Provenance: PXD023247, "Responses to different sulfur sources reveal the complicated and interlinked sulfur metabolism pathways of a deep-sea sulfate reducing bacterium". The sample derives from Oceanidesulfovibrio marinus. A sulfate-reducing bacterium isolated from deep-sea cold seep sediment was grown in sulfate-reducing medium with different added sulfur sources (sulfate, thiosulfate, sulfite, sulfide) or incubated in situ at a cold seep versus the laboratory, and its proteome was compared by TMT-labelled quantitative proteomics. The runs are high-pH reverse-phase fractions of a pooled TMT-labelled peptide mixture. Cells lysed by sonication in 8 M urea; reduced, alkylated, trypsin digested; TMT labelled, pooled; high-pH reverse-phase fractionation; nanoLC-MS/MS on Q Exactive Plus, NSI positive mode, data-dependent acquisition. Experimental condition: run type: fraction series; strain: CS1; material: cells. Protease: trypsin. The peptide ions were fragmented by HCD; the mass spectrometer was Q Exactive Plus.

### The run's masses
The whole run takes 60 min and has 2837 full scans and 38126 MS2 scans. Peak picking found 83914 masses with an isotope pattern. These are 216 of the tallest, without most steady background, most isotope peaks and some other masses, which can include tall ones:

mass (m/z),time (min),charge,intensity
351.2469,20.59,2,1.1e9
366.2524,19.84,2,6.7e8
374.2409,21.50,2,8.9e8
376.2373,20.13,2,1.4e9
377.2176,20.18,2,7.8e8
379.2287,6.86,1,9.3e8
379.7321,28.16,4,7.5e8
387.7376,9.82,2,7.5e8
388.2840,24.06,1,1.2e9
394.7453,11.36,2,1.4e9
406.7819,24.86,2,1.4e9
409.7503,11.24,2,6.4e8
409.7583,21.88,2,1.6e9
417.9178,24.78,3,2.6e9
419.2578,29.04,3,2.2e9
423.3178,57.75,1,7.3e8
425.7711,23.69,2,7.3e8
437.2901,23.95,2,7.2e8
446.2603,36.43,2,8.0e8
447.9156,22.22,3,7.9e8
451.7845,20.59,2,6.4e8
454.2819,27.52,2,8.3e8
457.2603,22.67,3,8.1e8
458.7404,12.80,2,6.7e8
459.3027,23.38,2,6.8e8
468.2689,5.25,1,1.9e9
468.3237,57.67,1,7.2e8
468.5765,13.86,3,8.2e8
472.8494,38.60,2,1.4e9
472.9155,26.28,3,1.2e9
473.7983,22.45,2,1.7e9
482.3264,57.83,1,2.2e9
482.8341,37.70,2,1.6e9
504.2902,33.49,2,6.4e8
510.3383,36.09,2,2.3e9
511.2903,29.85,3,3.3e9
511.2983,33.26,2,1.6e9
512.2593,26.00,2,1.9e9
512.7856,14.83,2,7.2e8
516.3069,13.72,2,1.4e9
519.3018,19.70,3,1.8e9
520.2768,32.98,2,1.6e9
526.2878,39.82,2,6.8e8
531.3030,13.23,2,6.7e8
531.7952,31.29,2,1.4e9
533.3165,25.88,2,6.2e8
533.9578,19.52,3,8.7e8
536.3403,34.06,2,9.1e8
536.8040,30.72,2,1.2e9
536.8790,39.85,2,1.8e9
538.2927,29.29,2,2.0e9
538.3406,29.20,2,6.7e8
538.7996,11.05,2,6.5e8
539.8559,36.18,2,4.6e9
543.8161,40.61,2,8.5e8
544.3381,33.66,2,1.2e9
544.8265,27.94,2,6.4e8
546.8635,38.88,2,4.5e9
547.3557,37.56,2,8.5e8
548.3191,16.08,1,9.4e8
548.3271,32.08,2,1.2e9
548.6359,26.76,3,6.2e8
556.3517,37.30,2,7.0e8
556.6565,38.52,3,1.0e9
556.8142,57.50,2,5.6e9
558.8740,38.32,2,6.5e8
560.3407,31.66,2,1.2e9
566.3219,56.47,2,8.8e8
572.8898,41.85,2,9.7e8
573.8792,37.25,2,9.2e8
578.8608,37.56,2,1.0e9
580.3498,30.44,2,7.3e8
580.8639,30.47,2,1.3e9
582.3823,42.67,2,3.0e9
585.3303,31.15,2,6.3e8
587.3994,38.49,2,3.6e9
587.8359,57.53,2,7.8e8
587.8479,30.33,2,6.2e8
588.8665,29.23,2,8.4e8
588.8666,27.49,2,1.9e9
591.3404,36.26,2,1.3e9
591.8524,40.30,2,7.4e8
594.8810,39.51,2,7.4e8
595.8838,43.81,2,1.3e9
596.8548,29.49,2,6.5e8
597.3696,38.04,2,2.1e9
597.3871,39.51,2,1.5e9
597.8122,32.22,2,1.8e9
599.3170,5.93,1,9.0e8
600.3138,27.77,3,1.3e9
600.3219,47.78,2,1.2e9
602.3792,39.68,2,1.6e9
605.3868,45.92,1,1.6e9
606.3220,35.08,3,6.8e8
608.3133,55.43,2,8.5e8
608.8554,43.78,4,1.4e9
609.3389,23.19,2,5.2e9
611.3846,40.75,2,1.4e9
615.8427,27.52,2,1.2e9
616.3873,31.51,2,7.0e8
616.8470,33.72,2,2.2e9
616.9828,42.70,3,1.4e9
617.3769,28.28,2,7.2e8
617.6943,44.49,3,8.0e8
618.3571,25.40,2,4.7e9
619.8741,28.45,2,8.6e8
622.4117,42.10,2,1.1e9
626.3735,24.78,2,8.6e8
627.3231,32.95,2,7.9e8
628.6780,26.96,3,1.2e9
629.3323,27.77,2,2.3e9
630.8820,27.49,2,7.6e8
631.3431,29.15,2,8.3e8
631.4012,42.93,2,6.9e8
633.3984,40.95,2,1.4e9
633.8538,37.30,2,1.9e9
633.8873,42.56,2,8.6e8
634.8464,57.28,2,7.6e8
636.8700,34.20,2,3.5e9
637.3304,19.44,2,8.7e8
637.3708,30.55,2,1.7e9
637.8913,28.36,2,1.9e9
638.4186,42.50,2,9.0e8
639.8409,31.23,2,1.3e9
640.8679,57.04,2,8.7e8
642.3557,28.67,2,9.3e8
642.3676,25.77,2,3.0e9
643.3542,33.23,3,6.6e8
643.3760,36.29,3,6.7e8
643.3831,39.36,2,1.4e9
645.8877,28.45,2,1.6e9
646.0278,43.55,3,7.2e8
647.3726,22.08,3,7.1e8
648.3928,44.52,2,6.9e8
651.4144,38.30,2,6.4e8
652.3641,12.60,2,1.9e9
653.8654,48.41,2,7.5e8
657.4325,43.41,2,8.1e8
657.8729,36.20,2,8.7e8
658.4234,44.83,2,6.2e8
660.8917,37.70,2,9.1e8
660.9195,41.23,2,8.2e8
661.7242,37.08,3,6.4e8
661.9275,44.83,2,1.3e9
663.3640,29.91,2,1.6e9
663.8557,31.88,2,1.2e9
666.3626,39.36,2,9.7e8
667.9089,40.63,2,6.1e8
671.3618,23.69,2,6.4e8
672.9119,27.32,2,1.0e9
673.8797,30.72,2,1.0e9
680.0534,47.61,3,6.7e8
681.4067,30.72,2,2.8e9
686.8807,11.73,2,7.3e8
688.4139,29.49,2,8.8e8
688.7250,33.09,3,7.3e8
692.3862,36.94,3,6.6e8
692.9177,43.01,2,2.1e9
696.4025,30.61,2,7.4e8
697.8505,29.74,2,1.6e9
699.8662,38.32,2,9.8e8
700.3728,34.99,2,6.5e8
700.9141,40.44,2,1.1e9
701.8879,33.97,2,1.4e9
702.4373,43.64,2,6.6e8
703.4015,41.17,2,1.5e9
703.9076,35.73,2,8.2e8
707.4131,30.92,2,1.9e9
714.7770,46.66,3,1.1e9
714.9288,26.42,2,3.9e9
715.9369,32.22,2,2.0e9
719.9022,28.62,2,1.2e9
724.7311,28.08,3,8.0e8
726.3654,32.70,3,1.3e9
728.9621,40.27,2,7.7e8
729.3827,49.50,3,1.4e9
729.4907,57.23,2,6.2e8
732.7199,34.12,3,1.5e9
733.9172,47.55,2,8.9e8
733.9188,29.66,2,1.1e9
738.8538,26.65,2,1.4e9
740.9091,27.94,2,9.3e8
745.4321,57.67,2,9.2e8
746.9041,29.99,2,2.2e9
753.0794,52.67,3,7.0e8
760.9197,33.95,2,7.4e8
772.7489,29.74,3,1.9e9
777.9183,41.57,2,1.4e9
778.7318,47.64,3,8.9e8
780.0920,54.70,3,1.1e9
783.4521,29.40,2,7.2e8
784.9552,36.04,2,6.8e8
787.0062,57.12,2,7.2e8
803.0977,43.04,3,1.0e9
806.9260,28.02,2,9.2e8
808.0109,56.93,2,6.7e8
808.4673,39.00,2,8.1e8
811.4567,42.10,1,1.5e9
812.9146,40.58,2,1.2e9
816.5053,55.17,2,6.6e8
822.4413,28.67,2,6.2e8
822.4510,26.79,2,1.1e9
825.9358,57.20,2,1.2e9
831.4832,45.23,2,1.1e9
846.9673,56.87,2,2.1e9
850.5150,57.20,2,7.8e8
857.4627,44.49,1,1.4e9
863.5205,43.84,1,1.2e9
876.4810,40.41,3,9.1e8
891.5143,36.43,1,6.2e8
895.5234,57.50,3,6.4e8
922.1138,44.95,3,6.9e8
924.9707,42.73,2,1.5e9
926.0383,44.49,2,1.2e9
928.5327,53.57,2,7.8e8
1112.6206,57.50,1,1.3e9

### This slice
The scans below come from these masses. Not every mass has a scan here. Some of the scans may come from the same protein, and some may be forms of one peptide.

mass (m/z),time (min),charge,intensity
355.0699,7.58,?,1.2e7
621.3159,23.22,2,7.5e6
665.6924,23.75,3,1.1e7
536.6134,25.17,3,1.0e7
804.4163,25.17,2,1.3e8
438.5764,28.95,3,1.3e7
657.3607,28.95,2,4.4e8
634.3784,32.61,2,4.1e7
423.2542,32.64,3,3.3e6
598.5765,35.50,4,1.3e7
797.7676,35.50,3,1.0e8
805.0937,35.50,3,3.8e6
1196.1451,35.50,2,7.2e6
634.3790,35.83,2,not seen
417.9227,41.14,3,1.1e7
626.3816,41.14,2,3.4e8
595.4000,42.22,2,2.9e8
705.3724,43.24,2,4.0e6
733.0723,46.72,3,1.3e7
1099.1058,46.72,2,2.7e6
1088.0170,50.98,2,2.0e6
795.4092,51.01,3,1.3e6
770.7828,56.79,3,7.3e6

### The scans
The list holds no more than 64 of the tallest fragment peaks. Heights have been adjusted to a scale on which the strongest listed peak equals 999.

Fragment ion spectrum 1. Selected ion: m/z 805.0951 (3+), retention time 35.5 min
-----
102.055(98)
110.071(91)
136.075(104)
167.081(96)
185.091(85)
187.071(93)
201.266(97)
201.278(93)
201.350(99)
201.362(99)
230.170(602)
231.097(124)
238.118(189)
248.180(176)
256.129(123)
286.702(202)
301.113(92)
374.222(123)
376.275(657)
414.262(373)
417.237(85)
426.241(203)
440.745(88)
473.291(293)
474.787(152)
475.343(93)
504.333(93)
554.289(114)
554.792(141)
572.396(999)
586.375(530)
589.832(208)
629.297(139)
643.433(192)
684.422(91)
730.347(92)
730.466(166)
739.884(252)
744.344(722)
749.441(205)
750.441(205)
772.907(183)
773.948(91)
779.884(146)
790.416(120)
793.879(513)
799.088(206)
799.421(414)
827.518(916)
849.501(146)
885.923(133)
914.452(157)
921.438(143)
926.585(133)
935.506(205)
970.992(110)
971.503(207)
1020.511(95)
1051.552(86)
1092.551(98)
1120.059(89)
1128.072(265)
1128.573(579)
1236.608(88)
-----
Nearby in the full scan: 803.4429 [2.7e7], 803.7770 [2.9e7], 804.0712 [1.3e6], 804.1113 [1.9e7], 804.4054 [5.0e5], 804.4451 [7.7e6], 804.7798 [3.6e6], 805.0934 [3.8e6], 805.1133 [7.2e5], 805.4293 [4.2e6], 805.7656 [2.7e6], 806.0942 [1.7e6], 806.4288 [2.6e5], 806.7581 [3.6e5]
Peptide: [TMT6plex]-GSVIYGENGETEVPSAPVK[TMT6plex] with a sodium ion in place of a proton (+21.982 Da) (unlocalised)
Confidence in the match: 90%
From: Carbohydrate kinase family protein (DQK91_09390, A0A6P1ZHZ5)
Fragment matches:
y(1)+ 376.275
y(2)+ 475.343
y(3)+ 572.396
y(3)++ 286.702
y(4)+ 643.433
y(5)+ 730.466
y(6)+ 827.518
y(6)++ 414.262
y(7)+ 926.585
y(12)++ 739.884
y(15)++ 914.452
y(16)++ 970.992
b(2)+ 374.222
b(3)+ 473.291
b(4)+ 586.375
b(5)+ 749.441
b(7)+ 935.506
p-H2O+++ 799.088
p-NH3+++ 799.421
int(PS-H2O) 167.081
int(PS) 185.091
int(GE) 187.071
int(TE) 231.097
int(PSA-H2O) 238.118
int(PSA) 256.129
int(GEN) 301.113
imm. E 102.055
imm. Y 136.075
intact tag 230.170

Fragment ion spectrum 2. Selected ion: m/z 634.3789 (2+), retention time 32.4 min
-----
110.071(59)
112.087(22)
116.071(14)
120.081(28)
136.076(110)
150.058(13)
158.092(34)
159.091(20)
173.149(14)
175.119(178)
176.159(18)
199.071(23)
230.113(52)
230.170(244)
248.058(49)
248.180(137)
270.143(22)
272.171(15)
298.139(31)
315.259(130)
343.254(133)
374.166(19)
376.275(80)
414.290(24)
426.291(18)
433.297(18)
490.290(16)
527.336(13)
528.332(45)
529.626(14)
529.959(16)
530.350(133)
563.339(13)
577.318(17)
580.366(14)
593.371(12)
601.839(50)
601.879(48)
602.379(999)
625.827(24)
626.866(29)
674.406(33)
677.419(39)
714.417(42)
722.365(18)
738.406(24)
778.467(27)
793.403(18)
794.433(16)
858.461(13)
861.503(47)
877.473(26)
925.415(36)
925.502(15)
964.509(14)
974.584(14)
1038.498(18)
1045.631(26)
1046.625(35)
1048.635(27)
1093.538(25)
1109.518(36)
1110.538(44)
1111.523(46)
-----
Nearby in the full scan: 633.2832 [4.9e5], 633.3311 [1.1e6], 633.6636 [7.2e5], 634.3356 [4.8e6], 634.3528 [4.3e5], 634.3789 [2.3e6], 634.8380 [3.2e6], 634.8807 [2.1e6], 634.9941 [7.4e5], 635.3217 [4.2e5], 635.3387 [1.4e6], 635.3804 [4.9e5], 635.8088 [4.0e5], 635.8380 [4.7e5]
Peptide: [TMT6plex]-IM[Oxidation]TFPGK[TMT6plex]
Confidence in the match: 99%
From: Carbohydrate kinase family protein (DQK91_09390, A0A6P1ZHZ5)
Fragment matches:
y(1)+ 376.275
y(2)+ 433.297
y(3)+ 530.350
y(4)+ 677.419
y(5)+ 778.467
y(6)+ 925.502
b(1)+ 343.254
b(2)+ 490.290
b(4)+ 738.406
y(6)-CH4SO+ 861.503
b(2)-CH4SO+ 426.291
b(3)-CH4SO+ 527.336
b(4)-CH4SO+ 674.406
a(1)+ 315.259
a(3)+ 563.339
p-CH4SO++ 602.379
imm. F 120.081
intact tag 230.170

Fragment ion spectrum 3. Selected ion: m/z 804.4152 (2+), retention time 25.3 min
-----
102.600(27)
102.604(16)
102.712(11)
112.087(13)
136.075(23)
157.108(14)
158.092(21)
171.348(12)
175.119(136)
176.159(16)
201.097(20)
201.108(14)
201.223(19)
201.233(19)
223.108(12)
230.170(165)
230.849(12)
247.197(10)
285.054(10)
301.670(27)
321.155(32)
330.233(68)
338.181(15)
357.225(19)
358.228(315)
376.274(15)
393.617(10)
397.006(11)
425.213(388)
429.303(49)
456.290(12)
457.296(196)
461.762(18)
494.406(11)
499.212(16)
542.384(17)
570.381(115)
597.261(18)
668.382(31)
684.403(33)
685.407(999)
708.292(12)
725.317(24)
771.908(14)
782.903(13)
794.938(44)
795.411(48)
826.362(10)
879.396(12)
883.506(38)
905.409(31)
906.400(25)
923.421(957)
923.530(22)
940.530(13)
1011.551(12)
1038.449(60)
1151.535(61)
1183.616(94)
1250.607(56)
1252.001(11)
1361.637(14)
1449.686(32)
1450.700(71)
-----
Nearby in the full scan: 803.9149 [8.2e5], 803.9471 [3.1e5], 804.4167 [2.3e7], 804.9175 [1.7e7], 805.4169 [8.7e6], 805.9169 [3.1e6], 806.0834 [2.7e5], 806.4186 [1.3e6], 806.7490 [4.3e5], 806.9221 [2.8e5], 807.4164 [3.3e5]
Peptide: [TMT6plex]-QVLDPTGAGDSYR
Confidence in the match: 99%
From: Carbohydrate kinase family protein (DQK91_09390, A0A6P1ZHZ5)
Fragment matches:
y(1)+ 175.119
y(2)+ 338.181
y(3)+ 425.213
y(5)+ 597.261
y(7)+ 725.317
y(8)+ 826.362
y(9)+ 923.421
y(10)+ 1038.449
y(11)+ 1151.535
y(12)+ 1250.607
b(1)+ 358.228
b(2)+ 457.296
b(3)+ 570.381
b(4)+ 685.407
b(6)+ 883.506
b(7)+ 940.530
b(10)+ 1183.616
y(1)-H2O+ 157.108
y(1)-NH3+ 158.092
y(2)-NH3+ 321.155
y(7)-NH3+ 708.292
y(9)-H2O+ 905.409
y(9)-NH3+ 906.400
b(4)-NH3+ 668.382
a(1)+ 330.233
a(2)+ 429.303
a(3)+ 542.384
p-H2O++ 795.411
int(PTGAGD) 499.212
imm. R-NH3 112.087
imm. Y 136.075
intact tag 230.170

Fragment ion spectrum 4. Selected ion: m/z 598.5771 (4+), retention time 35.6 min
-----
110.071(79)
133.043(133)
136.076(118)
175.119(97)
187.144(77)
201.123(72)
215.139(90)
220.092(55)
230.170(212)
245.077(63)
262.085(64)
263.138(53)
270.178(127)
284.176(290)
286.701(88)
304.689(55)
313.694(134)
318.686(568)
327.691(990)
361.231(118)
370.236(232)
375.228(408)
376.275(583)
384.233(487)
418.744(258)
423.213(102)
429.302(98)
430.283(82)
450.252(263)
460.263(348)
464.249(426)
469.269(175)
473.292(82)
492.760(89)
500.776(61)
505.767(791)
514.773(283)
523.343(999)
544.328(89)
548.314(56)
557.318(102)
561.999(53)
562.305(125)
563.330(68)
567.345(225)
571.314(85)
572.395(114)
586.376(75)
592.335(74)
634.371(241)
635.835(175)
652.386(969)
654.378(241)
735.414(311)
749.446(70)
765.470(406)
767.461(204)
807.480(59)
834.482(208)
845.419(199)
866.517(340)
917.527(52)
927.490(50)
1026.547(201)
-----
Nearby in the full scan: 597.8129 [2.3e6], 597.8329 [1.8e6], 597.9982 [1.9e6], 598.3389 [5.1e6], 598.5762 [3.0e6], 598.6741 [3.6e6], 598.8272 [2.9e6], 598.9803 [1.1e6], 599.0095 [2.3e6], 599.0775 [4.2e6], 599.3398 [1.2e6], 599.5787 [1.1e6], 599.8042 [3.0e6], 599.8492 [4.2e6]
Relative to scan 1, the neutral mass is about 21.98 Da lighter. Recurring here: that scan's b(3)+, b(4)+, y(1)+, y(3)+ and y(3)++.
Peptide: [TMT6plex]-GSVIYGENGETEVPSAPVK[TMT6plex]
Confidence in the match: 90%
From: Carbohydrate kinase family protein (DQK91_09390, A0A6P1ZHZ5)
Fragment matches:
y(1)+ 376.275
y(3)+ 572.395
y(3)++ 286.701
b(3)+ 473.292
b(4)+ 586.376
imm. Y 136.076
intact tag 230.170

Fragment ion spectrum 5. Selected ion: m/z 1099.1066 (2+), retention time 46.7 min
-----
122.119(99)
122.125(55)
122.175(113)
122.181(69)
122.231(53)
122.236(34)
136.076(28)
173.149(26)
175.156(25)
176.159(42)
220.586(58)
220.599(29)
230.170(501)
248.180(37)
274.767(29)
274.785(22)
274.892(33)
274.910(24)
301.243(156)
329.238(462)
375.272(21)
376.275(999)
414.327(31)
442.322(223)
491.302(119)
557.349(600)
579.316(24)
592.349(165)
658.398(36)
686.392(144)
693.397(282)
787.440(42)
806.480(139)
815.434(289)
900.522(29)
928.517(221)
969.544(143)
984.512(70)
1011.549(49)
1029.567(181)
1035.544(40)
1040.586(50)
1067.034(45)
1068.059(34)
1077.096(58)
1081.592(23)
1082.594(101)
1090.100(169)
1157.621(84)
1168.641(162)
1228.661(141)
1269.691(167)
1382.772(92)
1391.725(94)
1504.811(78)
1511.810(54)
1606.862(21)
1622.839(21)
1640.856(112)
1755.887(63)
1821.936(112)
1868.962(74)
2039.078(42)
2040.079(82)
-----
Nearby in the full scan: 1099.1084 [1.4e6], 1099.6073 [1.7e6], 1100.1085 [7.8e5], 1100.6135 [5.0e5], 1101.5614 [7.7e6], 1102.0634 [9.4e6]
Peptide: [TMT6plex]-VIDEELTAGAYITTDK[TMT6plex]
Confidence in the match: 99%
From: Carbohydrate kinase family protein (DQK91_09390, A0A6P1ZHZ5)
Fragment matches:
y(1)+ 376.275
y(2)+ 491.302
y(3)+ 592.349
y(4)+ 693.397
y(5)+ 806.480
y(6)+ 969.544
y(7)+ 1040.586
y(9)+ 1168.641
y(10)+ 1269.691
y(11)+ 1382.772
y(12)+ 1511.810
y(13)+ 1640.856
y(14)+ 1755.887
y(15)+ 1868.962
b(1)+ 329.238
b(2)+ 442.322
b(3)+ 557.349
b(4)+ 686.392
b(5)+ 815.434
b(6)+ 928.517
b(7)+ 1029.567
b(9)+ 1157.621
b(10)+ 1228.661
b(11)+ 1391.725
b(12)+ 1504.811
b(15)+ 1821.936
y(13)-H2O+ 1622.839
b(7)-H2O+ 1011.549
b(8)-H2O+ 1082.594
a(1)+ 301.243
a(2)+ 414.327
a(4)+ 658.398
a(5)+ 787.440
a(6)+ 900.522
p-H2O++ 1090.100
imm. Y 136.076
intact tag 230.170

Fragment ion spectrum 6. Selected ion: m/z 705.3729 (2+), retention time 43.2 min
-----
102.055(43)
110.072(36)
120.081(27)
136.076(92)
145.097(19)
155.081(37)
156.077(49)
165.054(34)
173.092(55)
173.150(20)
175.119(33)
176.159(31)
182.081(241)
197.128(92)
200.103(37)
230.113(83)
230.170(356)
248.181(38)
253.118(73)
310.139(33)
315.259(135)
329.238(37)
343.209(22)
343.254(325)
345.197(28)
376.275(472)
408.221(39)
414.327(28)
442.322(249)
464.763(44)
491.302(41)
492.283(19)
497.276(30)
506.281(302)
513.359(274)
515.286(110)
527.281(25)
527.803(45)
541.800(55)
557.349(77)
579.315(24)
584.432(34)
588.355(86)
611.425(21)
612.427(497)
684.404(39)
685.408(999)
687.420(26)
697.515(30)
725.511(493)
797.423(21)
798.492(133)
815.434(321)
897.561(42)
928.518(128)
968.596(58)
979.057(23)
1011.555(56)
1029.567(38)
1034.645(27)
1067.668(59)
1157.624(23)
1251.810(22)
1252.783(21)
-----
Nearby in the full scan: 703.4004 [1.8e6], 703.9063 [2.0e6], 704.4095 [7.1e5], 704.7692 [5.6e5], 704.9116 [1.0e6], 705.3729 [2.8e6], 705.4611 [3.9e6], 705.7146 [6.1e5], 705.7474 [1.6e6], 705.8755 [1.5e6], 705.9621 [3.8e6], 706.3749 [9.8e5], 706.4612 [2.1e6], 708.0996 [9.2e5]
Compared with scan 5, the neutral mass is about 787.47 Da lighter. Shared peaks include scan 5's b(1)+, b(2)+, b(3)+, b(5)+, b(6)+, b(7)+ and b(9)+. Moved by the same mass: that scan's y(6)+ to 182.081 (y(1)+ here), y(7)+ to 253.118 (y(2)+ here).
Peptide: [TMT6plex]-VIDEELTAGAY
Confidence in the match: 99%
From: Carbohydrate kinase family protein (DQK91_09390, A0A6P1ZHZ5)
Fragment matches:
y(1)+ 182.081
y(2)+ 253.118
y(3)+ 310.139
b(1)+ 329.238
b(2)+ 442.322
b(3)+ 557.349
b(5)+ 815.434
b(6)+ 928.518
b(7)+ 1029.567
b(9)+ 1157.624
b(5)-H2O+ 797.423
b(7)-H2O+ 1011.555
a(2)+ 414.327
int(AGA) 200.103
int(TAG) 230.113
imm. E 102.055
imm. Y 136.076
intact tag 230.170

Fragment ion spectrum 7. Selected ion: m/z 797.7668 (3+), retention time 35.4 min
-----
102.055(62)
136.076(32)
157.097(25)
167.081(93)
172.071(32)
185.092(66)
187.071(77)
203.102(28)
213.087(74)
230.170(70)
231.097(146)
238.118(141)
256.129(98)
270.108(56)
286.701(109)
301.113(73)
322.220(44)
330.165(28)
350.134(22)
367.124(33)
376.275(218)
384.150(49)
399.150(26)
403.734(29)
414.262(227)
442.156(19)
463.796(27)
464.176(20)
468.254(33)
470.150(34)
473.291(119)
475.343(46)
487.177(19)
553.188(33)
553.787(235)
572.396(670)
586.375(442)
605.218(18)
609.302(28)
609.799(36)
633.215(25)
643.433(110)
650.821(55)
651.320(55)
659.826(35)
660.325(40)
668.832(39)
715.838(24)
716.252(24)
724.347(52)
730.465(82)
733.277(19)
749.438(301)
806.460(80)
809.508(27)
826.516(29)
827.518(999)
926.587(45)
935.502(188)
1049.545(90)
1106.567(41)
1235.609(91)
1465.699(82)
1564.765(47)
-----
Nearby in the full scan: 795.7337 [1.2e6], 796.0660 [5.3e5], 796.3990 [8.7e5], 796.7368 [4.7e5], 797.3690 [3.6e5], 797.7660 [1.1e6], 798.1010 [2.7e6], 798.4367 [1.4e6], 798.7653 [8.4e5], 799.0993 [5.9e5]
Same neutral mass as scan 4, at another charge and at about the same time. Shared peaks include that scan's b(3)+, b(4)+, y(1)+, y(3)+ and y(3)++.
Peptide: [TMT6plex]-GSVIYGENGETEVPSAPVK[TMT6plex]
Confidence in the match: 99%
From: Carbohydrate kinase family protein (DQK91_09390, A0A6P1ZHZ5)
Fragment matches:
y(1)+ 376.275
y(2)+ 475.343
y(3)+ 572.396
y(3)++ 286.701
y(4)+ 643.433
y(4)++ 322.220
y(5)+ 730.465
y(6)+ 827.518
y(6)++ 414.262
y(7)+ 926.587
y(7)++ 463.796
b(3)+ 473.291
b(4)+ 586.375
b(5)+ 749.438
b(6)+ 806.460
b(7)+ 935.502
b(8)+ 1049.545
b(9)+ 1106.567
b(10)+ 1235.609
b(12)+ 1465.699
b(13)+ 1564.765
y(6)-H2O+ 809.508
int(PS-CO) 157.097
int(PS-H2O) 167.081
int(NG) 172.071
int(PS) 185.092
int(GE) 187.071
int(ET-CO) 203.102
int(ET-H2O) 213.087
int(ET) 231.097
int(PSA-H2O) 238.118
int(PSA) 256.129
int(GEN) 301.113
int(TEV) 330.165
int(YGE) 350.134
int(YGEN) 464.176
imm. E 102.055
imm. Y 136.076
intact tag 230.170

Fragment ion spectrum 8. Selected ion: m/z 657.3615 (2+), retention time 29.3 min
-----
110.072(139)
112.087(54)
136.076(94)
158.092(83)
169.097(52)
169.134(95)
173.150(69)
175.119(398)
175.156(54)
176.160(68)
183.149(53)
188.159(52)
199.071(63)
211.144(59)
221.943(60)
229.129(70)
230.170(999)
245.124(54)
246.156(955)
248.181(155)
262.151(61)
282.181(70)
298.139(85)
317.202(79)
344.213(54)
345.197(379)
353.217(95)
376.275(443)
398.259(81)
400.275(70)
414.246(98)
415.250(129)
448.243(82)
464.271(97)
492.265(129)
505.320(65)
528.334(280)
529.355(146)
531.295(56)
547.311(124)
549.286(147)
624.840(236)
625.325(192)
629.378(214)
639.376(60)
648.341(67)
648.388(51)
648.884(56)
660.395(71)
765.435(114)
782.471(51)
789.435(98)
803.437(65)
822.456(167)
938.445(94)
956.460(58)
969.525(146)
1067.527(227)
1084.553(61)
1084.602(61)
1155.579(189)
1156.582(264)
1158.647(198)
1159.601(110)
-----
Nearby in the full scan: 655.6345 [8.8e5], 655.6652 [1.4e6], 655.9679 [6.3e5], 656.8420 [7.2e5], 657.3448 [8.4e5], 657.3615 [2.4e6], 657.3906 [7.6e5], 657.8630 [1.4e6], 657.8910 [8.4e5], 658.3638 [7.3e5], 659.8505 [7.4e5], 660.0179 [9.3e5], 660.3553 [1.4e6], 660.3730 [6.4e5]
Peptide: [TMT6plex]-DFGPYEK[TMT6plex]
Confidence in the match: 99%
From: Carbohydrate kinase family protein (DQK91_09390, A0A6P1ZHZ5)
Fragment matches:
y(1)+ 376.275
y(2)+ 505.320
y(4)+ 765.435
y(5)+ 822.456
y(6)+ 969.525
b(1)+ 345.197
b(2)+ 492.265
b(3)+ 549.286
b(6)+ 938.445
a(1)+ 317.202
a(2)+ 464.271
imm. Y 136.076
intact tag 230.170

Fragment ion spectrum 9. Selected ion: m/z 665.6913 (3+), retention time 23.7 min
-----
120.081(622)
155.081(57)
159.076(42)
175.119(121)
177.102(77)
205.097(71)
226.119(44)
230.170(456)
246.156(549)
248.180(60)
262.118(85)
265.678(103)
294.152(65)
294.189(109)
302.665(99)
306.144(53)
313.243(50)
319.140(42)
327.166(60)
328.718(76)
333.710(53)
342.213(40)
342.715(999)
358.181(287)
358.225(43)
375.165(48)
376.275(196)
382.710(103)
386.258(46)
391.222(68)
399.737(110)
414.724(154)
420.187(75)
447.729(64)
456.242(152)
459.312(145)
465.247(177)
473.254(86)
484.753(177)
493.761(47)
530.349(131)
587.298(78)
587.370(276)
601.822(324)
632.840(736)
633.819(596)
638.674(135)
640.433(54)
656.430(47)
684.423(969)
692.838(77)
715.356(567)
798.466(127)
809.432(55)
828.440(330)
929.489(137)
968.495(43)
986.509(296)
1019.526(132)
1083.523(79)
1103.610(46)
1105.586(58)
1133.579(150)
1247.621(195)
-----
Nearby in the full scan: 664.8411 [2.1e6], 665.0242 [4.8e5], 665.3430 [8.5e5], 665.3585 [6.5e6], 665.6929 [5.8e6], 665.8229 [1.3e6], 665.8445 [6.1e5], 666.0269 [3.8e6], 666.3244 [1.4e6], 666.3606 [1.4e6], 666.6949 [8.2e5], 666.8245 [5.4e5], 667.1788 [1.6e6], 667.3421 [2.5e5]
Peptide: [TMT6plex]-QDNQITGFNPGAM[Oxidation]K[TMT6plex]
Confidence in the match: 80%
Next best: [TMT6plex]-QDNQITGFNP[Oxidation]GAMK[TMT6plex] (confidence 10%)
Localization is not certain.
From: Carbohydrate kinase family protein (DQK91_09390, A0A6P1ZHZ5)
Fragment matches under the best match:
y(1)+ 376.275
b(1)+ 358.225
b(2)+ 473.254
b(3)+ 587.298
b(4)+ 715.356
b(5)+ 828.440
b(6)+ 929.489
b(7)+ 986.509
b(8)+ 1133.579
b(9)+ 1247.621
y(2)-CH4SO+ 459.312
y(3)-CH4SO+ 530.349
y(4)-CH4SO+ 587.370
y(5)-CH4SO+ 684.423
y(6)-CH4SO+ 798.466
y(9)-CH4SO+ 1103.610
b(7)-H2O+ 968.495
a(8)+ 1105.586
int(PGA) 226.119
int(TGF) 306.144
int(GFN) 319.140
int(TGFN) 420.187
imm. F 120.081
intact tag 230.170

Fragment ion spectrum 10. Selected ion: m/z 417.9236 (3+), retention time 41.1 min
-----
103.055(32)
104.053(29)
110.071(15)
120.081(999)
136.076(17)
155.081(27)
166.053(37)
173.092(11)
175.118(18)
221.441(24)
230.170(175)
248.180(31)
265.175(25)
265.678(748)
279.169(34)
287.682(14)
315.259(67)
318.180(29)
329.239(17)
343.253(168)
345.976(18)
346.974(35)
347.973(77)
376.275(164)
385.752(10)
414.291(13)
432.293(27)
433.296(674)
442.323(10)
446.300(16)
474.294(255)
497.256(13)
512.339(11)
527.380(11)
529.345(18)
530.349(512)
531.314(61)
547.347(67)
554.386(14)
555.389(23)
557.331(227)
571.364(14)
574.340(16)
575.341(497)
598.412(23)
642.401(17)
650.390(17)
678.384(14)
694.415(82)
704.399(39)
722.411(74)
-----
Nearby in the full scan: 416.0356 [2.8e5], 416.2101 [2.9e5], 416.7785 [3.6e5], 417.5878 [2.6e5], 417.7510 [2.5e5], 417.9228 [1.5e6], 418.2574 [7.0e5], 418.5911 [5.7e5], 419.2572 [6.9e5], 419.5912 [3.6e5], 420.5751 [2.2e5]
Against scan 2, this peptide measures about 15.99 Da lighter. Recurring here: scan 2's b(1)+, y(1)+, y(2)+ and y(3)+. Shifted by that mass: scan 2's b(2)+ to 474.294, b(4)+ to 722.411.
Peptide: [TMT6plex]-IMTFPGK[TMT6plex]
Confidence in the match: 99%
From: Carbohydrate kinase family protein (DQK91_09390, A0A6P1ZHZ5)
Fragment matches:
y(1)+ 376.275
y(2)+ 433.296
y(3)+ 530.349
y(3)++ 265.678
b(1)+ 343.253
b(2)+ 474.294
b(3)+ 575.341
b(4)+ 722.411
y(3)-H2O+ 512.339
b(3)-H2O+ 557.331
b(4)-H2O+ 704.399
a(1)+ 315.259
a(2)+ 446.300
a(3)+ 547.347
a(4)+ 694.415
int(PG) 155.081
imm. M 104.053
imm. F 120.081
intact tag 230.170

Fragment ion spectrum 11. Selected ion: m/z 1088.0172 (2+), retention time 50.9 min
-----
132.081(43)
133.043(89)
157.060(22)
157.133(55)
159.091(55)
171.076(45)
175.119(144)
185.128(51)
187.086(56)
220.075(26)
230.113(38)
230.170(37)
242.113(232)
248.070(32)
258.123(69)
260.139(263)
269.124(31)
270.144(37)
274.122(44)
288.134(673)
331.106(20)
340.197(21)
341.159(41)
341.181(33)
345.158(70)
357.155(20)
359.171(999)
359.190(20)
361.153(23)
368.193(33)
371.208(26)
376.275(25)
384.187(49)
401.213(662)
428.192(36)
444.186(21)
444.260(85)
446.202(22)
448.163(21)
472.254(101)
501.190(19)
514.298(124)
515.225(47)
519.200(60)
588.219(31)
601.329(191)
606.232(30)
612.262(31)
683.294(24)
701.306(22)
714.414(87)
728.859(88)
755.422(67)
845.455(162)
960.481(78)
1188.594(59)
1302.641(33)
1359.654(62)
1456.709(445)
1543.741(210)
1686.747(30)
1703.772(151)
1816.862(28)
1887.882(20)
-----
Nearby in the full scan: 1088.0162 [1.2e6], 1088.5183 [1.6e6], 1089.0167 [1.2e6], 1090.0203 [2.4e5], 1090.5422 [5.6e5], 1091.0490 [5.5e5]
Peptide: TWAIC[Carbamidomethyl]SPGNVEDMLSLPER
Confidence in the match: 99%
From: Carbohydrate kinase family protein (DQK91_09390, A0A6P1ZHZ5)
Fragment matches:
y(1)+ 175.119
y(3)+ 401.213
y(4)+ 514.298
y(5)+ 601.329
y(6)+ 714.414
y(7)+ 845.455
y(8)+ 960.481
y(10)+ 1188.594
y(11)+ 1302.641
y(12)+ 1359.654
y(13)+ 1456.709
y(13)++ 728.859
y(14)+ 1543.741
y(15)+ 1703.772
y(16)+ 1816.862
y(17)+ 1887.882
b(2)+ 288.134
b(3)+ 359.171
b(4)+ 472.254
y(3)-NH3+ 384.187
y(15)-NH3+ 1686.747
b(3)-H2O+ 341.159
b(6)-H2O+ 701.306
a(2)+ 260.139
a(4)+ 444.260
int(AI-CO) 157.133
int(AI) 185.128
int(C[Carbamidomethyl]S-CO) 220.075
int(SPG) 242.113
int(C[Carbamidomethyl]S) 248.070
int(WA) 258.123
int(PGN) 269.124
int(IC[Carbamidomethyl]) 274.122
int(AIC[Carbamidomethyl]) 345.158
int(IC[Carbamidomethyl]S) 361.153
int(PGNV) 368.193
int(WAI) 371.208
int(PGNVED) 612.262
imm. C(cam) 133.043
imm. W 159.091

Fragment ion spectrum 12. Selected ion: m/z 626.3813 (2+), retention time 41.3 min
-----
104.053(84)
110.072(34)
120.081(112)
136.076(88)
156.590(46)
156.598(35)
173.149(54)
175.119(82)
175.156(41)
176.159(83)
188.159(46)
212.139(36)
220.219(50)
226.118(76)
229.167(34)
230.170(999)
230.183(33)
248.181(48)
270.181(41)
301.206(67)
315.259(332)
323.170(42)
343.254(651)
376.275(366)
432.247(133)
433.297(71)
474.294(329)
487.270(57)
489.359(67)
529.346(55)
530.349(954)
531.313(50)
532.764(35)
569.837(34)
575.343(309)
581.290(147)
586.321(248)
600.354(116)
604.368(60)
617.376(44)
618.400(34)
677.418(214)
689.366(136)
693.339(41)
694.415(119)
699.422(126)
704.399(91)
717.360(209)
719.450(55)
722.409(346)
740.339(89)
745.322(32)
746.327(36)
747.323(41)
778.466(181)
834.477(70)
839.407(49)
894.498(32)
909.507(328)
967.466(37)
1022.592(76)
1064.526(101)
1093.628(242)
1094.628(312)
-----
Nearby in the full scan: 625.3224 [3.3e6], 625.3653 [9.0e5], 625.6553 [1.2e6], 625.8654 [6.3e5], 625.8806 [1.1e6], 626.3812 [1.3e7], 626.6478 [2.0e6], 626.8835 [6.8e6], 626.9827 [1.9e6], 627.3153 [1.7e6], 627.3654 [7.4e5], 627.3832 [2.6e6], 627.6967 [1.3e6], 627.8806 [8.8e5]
The same neutral mass as scan 10, at another charge and at about the same time. Shared peaks include that scan's b(1)+, b(2)+, b(3)+, b(4)+, y(1)+, y(2)+ and y(3)+.
Peptide: [TMT6plex]-IMTFPGK[TMT6plex]
Confidence in the match: 99%
From: Carbohydrate kinase family protein (DQK91_09390, A0A6P1ZHZ5)
Fragment matches:
y(1)+ 376.275
y(2)+ 433.297
y(3)+ 530.349
y(4)+ 677.418
y(5)+ 778.466
y(6)+ 909.507
b(1)+ 343.254
b(2)+ 474.294
b(3)+ 575.343
b(4)+ 722.409
b(4)-H2O+ 704.399
a(1)+ 315.259
a(4)+ 694.415
p-H2O++ 617.376
imm. M 104.053
imm. F 120.081
intact tag 230.170

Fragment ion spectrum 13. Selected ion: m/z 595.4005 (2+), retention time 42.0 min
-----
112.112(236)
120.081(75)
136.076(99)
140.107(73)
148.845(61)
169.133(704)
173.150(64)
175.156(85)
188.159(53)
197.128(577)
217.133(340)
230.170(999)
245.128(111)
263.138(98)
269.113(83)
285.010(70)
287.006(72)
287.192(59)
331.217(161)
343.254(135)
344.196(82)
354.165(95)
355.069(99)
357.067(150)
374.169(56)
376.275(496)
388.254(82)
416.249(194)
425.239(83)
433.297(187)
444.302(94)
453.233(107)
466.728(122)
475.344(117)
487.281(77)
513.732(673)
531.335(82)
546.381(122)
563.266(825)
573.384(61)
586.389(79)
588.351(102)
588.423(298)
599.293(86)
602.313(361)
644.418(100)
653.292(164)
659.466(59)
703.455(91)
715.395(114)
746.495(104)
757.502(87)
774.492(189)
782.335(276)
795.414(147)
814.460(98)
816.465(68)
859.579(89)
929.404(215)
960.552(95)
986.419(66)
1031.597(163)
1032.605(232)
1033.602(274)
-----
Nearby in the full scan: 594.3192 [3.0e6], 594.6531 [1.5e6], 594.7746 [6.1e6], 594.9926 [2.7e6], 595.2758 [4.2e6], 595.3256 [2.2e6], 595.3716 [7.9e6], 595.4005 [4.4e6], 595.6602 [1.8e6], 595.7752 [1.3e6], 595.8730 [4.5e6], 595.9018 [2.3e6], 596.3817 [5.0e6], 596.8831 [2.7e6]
Peptide: [TMT6plex]-TLSLLGK[TMT6plex]
Confidence in the match: 85%
From: Carbohydrate kinase family protein (DQK91_09390, A0A6P1ZHZ5)
Fragment matches:
y(1)+ 376.275
y(2)+ 433.297
y(3)+ 546.381
y(4)+ 659.466
y(5)+ 746.495
y(6)+ 859.579
b(1)+ 331.217
b(2)+ 444.302
b(3)+ 531.335
b(4)+ 644.418
b(5)+ 757.502
p-H2O++ 586.389
intact tag 230.170

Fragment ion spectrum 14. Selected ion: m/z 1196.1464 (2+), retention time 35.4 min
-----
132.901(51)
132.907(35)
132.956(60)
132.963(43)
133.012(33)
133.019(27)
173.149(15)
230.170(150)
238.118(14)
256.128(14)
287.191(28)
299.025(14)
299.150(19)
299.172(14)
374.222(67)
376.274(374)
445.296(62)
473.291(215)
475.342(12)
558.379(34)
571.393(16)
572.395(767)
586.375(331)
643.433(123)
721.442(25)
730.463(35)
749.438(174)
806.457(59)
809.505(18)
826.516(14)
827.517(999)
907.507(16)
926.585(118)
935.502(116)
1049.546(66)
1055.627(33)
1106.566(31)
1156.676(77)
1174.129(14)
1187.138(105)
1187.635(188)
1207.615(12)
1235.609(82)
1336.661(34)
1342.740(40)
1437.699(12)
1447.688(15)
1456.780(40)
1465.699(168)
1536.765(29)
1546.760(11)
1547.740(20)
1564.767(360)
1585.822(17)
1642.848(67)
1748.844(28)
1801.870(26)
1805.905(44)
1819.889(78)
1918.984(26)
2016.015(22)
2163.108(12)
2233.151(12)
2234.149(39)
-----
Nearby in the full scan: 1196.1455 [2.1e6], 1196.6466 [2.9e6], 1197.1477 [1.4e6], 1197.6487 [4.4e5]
Same neutral mass as scan 7, in a different charge state and at about the same time. The peaks in common include scan 7's b(13)+, y(1)+, y(2)+, y(3)+, y(4)+, y(5)+, y(6)+ and y(7)+.
Peptide: [TMT6plex]-GSVIYGENGETEVPSAPVK[TMT6plex]
Confidence in the match: 99%
From: Carbohydrate kinase family protein (DQK91_09390, A0A6P1ZHZ5)
Fragment matches:
y(1)+ 376.274
y(2)+ 475.342
y(3)+ 572.395
y(4)+ 643.433
y(5)+ 730.463
y(6)+ 827.517
y(7)+ 926.585
y(8)+ 1055.627
y(9)+ 1156.676
y(11)+ 1342.740
y(12)+ 1456.780
y(13)+ 1585.822
y(14)+ 1642.848
y(15)+ 1805.905
y(16)+ 1918.984
b(1)+ 287.191
b(2)+ 374.222
b(3)+ 473.291
b(4)+ 586.375
b(5)+ 749.438
b(6)+ 806.457
b(7)+ 935.502
b(8)+ 1049.546
b(9)+ 1106.566
b(10)+ 1235.609
b(11)+ 1336.661
b(12)+ 1465.699
b(13)+ 1564.767
b(15)+ 1748.844
b(16)+ 1819.889
b(18)+ 2016.015
y(6)-H2O+ 809.505
b(12)-H2O+ 1447.688
b(13)-H2O+ 1546.760
b(13)-NH3+ 1547.740
b(16)-H2O+ 1801.870
a(3)+ 445.296
a(4)+ 558.379
a(5)+ 721.442
a(7)+ 907.507
a(10)+ 1207.615
a(12)+ 1437.699
a(13)+ 1536.765
p-H2O++ 1187.138
p-NH3++ 1187.635
int(PSA-H2O) 238.118
int(PSA) 256.128
intact tag 230.170

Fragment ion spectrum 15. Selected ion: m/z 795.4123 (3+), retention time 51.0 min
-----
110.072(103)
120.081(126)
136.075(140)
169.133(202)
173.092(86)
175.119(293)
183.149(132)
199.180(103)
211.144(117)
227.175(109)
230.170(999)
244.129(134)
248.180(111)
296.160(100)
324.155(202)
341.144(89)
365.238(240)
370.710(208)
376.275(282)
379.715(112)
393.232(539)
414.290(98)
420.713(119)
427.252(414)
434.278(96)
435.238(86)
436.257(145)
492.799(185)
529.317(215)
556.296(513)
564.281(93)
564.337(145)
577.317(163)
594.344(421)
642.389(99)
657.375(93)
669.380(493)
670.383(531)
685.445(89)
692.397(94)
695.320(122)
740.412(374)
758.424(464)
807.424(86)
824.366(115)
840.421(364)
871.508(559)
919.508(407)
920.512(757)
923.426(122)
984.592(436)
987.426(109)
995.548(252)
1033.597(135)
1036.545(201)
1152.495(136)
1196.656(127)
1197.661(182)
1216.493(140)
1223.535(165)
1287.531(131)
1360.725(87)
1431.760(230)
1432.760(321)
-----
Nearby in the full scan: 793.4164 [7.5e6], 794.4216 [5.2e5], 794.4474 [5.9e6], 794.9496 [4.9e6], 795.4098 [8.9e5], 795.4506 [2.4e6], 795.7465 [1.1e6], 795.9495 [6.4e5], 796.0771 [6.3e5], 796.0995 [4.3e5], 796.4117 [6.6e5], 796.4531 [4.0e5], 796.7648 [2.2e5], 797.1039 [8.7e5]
Peptide: [TMT6plex]-AIN[Deamidated]GATILIANDYEMEM[Oxidation]IR
Confidence in the match: 90%
From: Carbohydrate kinase family protein (DQK91_09390, A0A6P1ZHZ5)
Fragment matches:
y(1)+ 175.119
y(3)+ 435.238
y(4)+ 564.281
y(5)+ 695.320
y(6)+ 824.366
y(7)+ 987.426
y(9)+ 1216.493
y(10)+ 1287.531
b(2)+ 414.290
b(3)+ 529.317
b(5)+ 657.375
b(6)+ 758.424
b(7)+ 871.508
b(8)+ 984.592
y(7)-CH4SO+ 923.426
y(9)-CH4SO+ 1152.495
y(10)-CH4SO+ 1223.535
b(6)-H2O+ 740.412
imm. Y 136.075
intact tag 230.170

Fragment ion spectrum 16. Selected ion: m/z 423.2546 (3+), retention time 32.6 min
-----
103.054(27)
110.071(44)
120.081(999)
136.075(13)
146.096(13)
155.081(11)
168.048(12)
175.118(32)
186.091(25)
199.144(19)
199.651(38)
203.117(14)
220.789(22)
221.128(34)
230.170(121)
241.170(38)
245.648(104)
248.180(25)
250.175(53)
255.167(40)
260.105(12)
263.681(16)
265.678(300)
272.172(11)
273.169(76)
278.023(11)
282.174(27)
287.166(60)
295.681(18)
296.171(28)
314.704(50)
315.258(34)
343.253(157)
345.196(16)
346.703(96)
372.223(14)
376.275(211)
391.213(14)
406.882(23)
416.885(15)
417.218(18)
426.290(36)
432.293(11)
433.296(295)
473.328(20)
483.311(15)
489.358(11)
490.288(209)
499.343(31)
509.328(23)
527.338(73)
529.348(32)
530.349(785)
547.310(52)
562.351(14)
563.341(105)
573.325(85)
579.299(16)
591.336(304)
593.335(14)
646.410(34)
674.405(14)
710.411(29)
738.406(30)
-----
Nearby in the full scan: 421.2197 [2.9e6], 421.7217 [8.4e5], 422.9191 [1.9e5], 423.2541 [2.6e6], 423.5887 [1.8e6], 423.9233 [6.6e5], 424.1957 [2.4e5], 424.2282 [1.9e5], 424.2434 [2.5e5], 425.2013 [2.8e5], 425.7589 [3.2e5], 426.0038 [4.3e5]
The same neutral mass as scan 2, in a different charge state and at about the same time. The peaks in common include that scan's b(1)+, b(2)+, b(4)+, y(1)+, y(2)+ and y(3)+.
Peptide: [TMT6plex]-IM[Oxidation]TFPGK[TMT6plex]
Confidence in the match: 99%
From: Carbohydrate kinase family protein (DQK91_09390, A0A6P1ZHZ5)
Fragment matches:
y(1)+ 376.275
y(2)+ 433.296
y(3)+ 530.349
y(3)++ 265.678
b(1)+ 343.253
b(2)+ 490.288
b(3)+ 591.336
b(4)+ 738.406
b(2)-CH4SO+ 426.290
b(3)-CH4SO+ 527.338
b(3)-H2O+ 573.325
b(4)-CH4SO+ 674.405
a(1)+ 315.258
a(3)+ 563.341
a(4)+ 710.411
int(PG) 155.081
imm. F 120.081
intact tag 230.170

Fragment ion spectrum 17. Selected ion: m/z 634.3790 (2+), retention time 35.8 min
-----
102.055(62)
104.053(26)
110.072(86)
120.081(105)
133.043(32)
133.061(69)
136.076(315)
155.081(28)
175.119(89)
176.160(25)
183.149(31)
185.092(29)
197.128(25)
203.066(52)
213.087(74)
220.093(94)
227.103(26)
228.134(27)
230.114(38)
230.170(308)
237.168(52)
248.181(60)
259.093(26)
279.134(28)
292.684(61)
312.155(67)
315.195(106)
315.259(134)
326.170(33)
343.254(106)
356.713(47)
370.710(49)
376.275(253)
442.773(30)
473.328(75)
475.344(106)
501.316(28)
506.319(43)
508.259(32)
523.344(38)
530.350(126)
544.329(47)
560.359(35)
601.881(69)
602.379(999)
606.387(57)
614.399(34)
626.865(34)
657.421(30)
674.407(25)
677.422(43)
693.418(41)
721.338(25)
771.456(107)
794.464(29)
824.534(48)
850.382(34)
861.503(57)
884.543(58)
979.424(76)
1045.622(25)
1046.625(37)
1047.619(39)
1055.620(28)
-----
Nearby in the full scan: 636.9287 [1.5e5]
Same precursor as scan 2, but 3 min later. Shared peaks include scan 2's b(1)+, y(1)+, y(3)+ and y(4)+.
Peptide: [TMT6plex]-IM[Oxidation]TFPGK[TMT6plex]
Confidence in the match: 95%
From: Carbohydrate kinase family protein (DQK91_09390, A0A6P1ZHZ5)
Fragment matches:
y(1)+ 376.275
y(3)+ 530.350
y(4)+ 677.422
b(1)+ 343.254
y(6)-CH4SO+ 861.503
b(4)-CH4SO+ 674.407
b(5)-CH4SO+ 771.456
a(1)+ 315.259
p-CH4SO++ 602.379
imm. M 104.053
imm. F 120.081
intact tag 230.170

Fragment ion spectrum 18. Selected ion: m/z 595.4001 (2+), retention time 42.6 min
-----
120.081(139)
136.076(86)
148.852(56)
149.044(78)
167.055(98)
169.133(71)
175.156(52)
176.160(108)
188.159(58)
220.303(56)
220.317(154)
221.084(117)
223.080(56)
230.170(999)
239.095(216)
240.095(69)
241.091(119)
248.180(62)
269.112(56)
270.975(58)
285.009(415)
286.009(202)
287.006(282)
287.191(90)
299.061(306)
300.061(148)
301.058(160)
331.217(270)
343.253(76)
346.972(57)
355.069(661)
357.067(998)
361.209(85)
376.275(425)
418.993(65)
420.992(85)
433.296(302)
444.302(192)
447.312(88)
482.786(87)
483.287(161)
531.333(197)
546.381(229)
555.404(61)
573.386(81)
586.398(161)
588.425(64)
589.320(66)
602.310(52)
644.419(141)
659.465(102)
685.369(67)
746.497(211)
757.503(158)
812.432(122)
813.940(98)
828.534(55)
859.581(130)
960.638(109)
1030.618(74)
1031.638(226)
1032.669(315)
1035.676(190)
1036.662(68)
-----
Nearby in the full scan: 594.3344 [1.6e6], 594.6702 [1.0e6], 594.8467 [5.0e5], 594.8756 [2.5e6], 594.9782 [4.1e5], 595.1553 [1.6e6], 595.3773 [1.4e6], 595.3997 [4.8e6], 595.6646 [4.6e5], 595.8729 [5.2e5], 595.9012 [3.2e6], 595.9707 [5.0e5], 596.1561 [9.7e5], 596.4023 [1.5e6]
Same precursor as scan 13. Recurring here: scan 13's b(4)+, b(5)+, y(1)+, y(2)+, y(3)+, y(4)+, y(5)+ and y(6)+.
Peptide: [TMT6plex]-TLSLLGK[TMT6plex]
Confidence in the match: 99%
From: Carbohydrate kinase family protein (DQK91_09390, A0A6P1ZHZ5)
Fragment matches:
y(1)+ 376.275
y(2)+ 433.296
y(3)+ 546.381
y(4)+ 659.465
y(5)+ 746.497
y(6)+ 859.581
b(1)+ 331.217
b(2)+ 444.302
b(3)+ 531.333
b(4)+ 644.419
b(5)+ 757.503
p-H2O++ 586.398
intact tag 230.170

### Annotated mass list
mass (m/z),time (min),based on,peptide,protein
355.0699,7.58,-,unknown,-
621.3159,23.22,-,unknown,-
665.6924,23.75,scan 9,[TMT6plex]-QDNQITGFNPGAM[Oxidation]K[TMT6plex] (site uncertain),Carbohydrate kinase family protein (A0A6P1ZHZ5)
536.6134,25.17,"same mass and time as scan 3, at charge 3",[TMT6plex]-QVLDPTGAGDSYR,Carbohydrate kinase family protein (A0A6P1ZHZ5)
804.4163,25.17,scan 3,[TMT6plex]-QVLDPTGAGDSYR,Carbohydrate kinase family protein (A0A6P1ZHZ5)
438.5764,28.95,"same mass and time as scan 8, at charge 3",[TMT6plex]-DFGPYEK[TMT6plex],Carbohydrate kinase family protein (A0A6P1ZHZ5)
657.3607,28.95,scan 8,[TMT6plex]-DFGPYEK[TMT6plex],Carbohydrate kinase family protein (A0A6P1ZHZ5)
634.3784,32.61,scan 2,[TMT6plex]-IM[Oxidation]TFPGK[TMT6plex],Carbohydrate kinase family protein (A0A6P1ZHZ5)
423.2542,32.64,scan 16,[TMT6plex]-IM[Oxidation]TFPGK[TMT6plex],Carbohydrate kinase family protein (A0A6P1ZHZ5)
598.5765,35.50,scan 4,[TMT6plex]-GSVIYGENGETEVPSAPVK[TMT6plex],Carbohydrate kinase family protein (A0A6P1ZHZ5)
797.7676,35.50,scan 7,[TMT6plex]-GSVIYGENGETEVPSAPVK[TMT6plex],Carbohydrate kinase family protein (A0A6P1ZHZ5)
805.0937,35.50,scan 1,[TMT6plex]-GSVIYGENGETEVPSAPVK[TMT6plex] with a sodium ion in place of a proton (+21.982 Da); the site is not settled,Carbohydrate kinase family protein (A0A6P1ZHZ5)
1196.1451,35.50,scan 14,[TMT6plex]-GSVIYGENGETEVPSAPVK[TMT6plex],Carbohydrate kinase family protein (A0A6P1ZHZ5)
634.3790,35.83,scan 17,[TMT6plex]-IM[Oxidation]TFPGK[TMT6plex],Carbohydrate kinase family protein (A0A6P1ZHZ5)
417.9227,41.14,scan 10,[TMT6plex]-IMTFPGK[TMT6plex],Carbohydrate kinase family protein (A0A6P1ZHZ5)
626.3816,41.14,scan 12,[TMT6plex]-IMTFPGK[TMT6plex],Carbohydrate kinase family protein (A0A6P1ZHZ5)
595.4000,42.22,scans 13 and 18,[TMT6plex]-TLSLLGK[TMT6plex],Carbohydrate kinase family protein (A0A6P1ZHZ5)
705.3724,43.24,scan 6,[TMT6plex]-VIDEELTAGAY,Carbohydrate kinase family protein (A0A6P1ZHZ5)
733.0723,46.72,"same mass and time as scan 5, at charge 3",[TMT6plex]-VIDEELTAGAYITTDK[TMT6plex],Carbohydrate kinase family protein (A0A6P1ZHZ5)
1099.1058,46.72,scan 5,[TMT6plex]-VIDEELTAGAYITTDK[TMT6plex],Carbohydrate kinase family protein (A0A6P1ZHZ5)
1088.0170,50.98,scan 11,TWAIC[Carbamidomethyl]SPGNVEDMLSLPER,Carbohydrate kinase family protein (A0A6P1ZHZ5)
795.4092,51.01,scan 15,[TMT6plex]-AIN[Deamidated]GATILIANDYEMEM[Oxidation]IR,Carbohydrate kinase family protein (A0A6P1ZHZ5)
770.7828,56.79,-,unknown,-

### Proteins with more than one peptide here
- Scans 1, 2, 3, 4, 5, 6, 7, 8, 9, 10, 11, 12, 13, 14, 15, 16, 17 and 18: 10 peptides of Carbohydrate kinase family protein (DQK91_09390, A0A6P1ZHZ5). These scans cover residues 14-20, 56-62, 73-79, 93-122, 137-155, 182-200 and 225-256 of its 311 residues.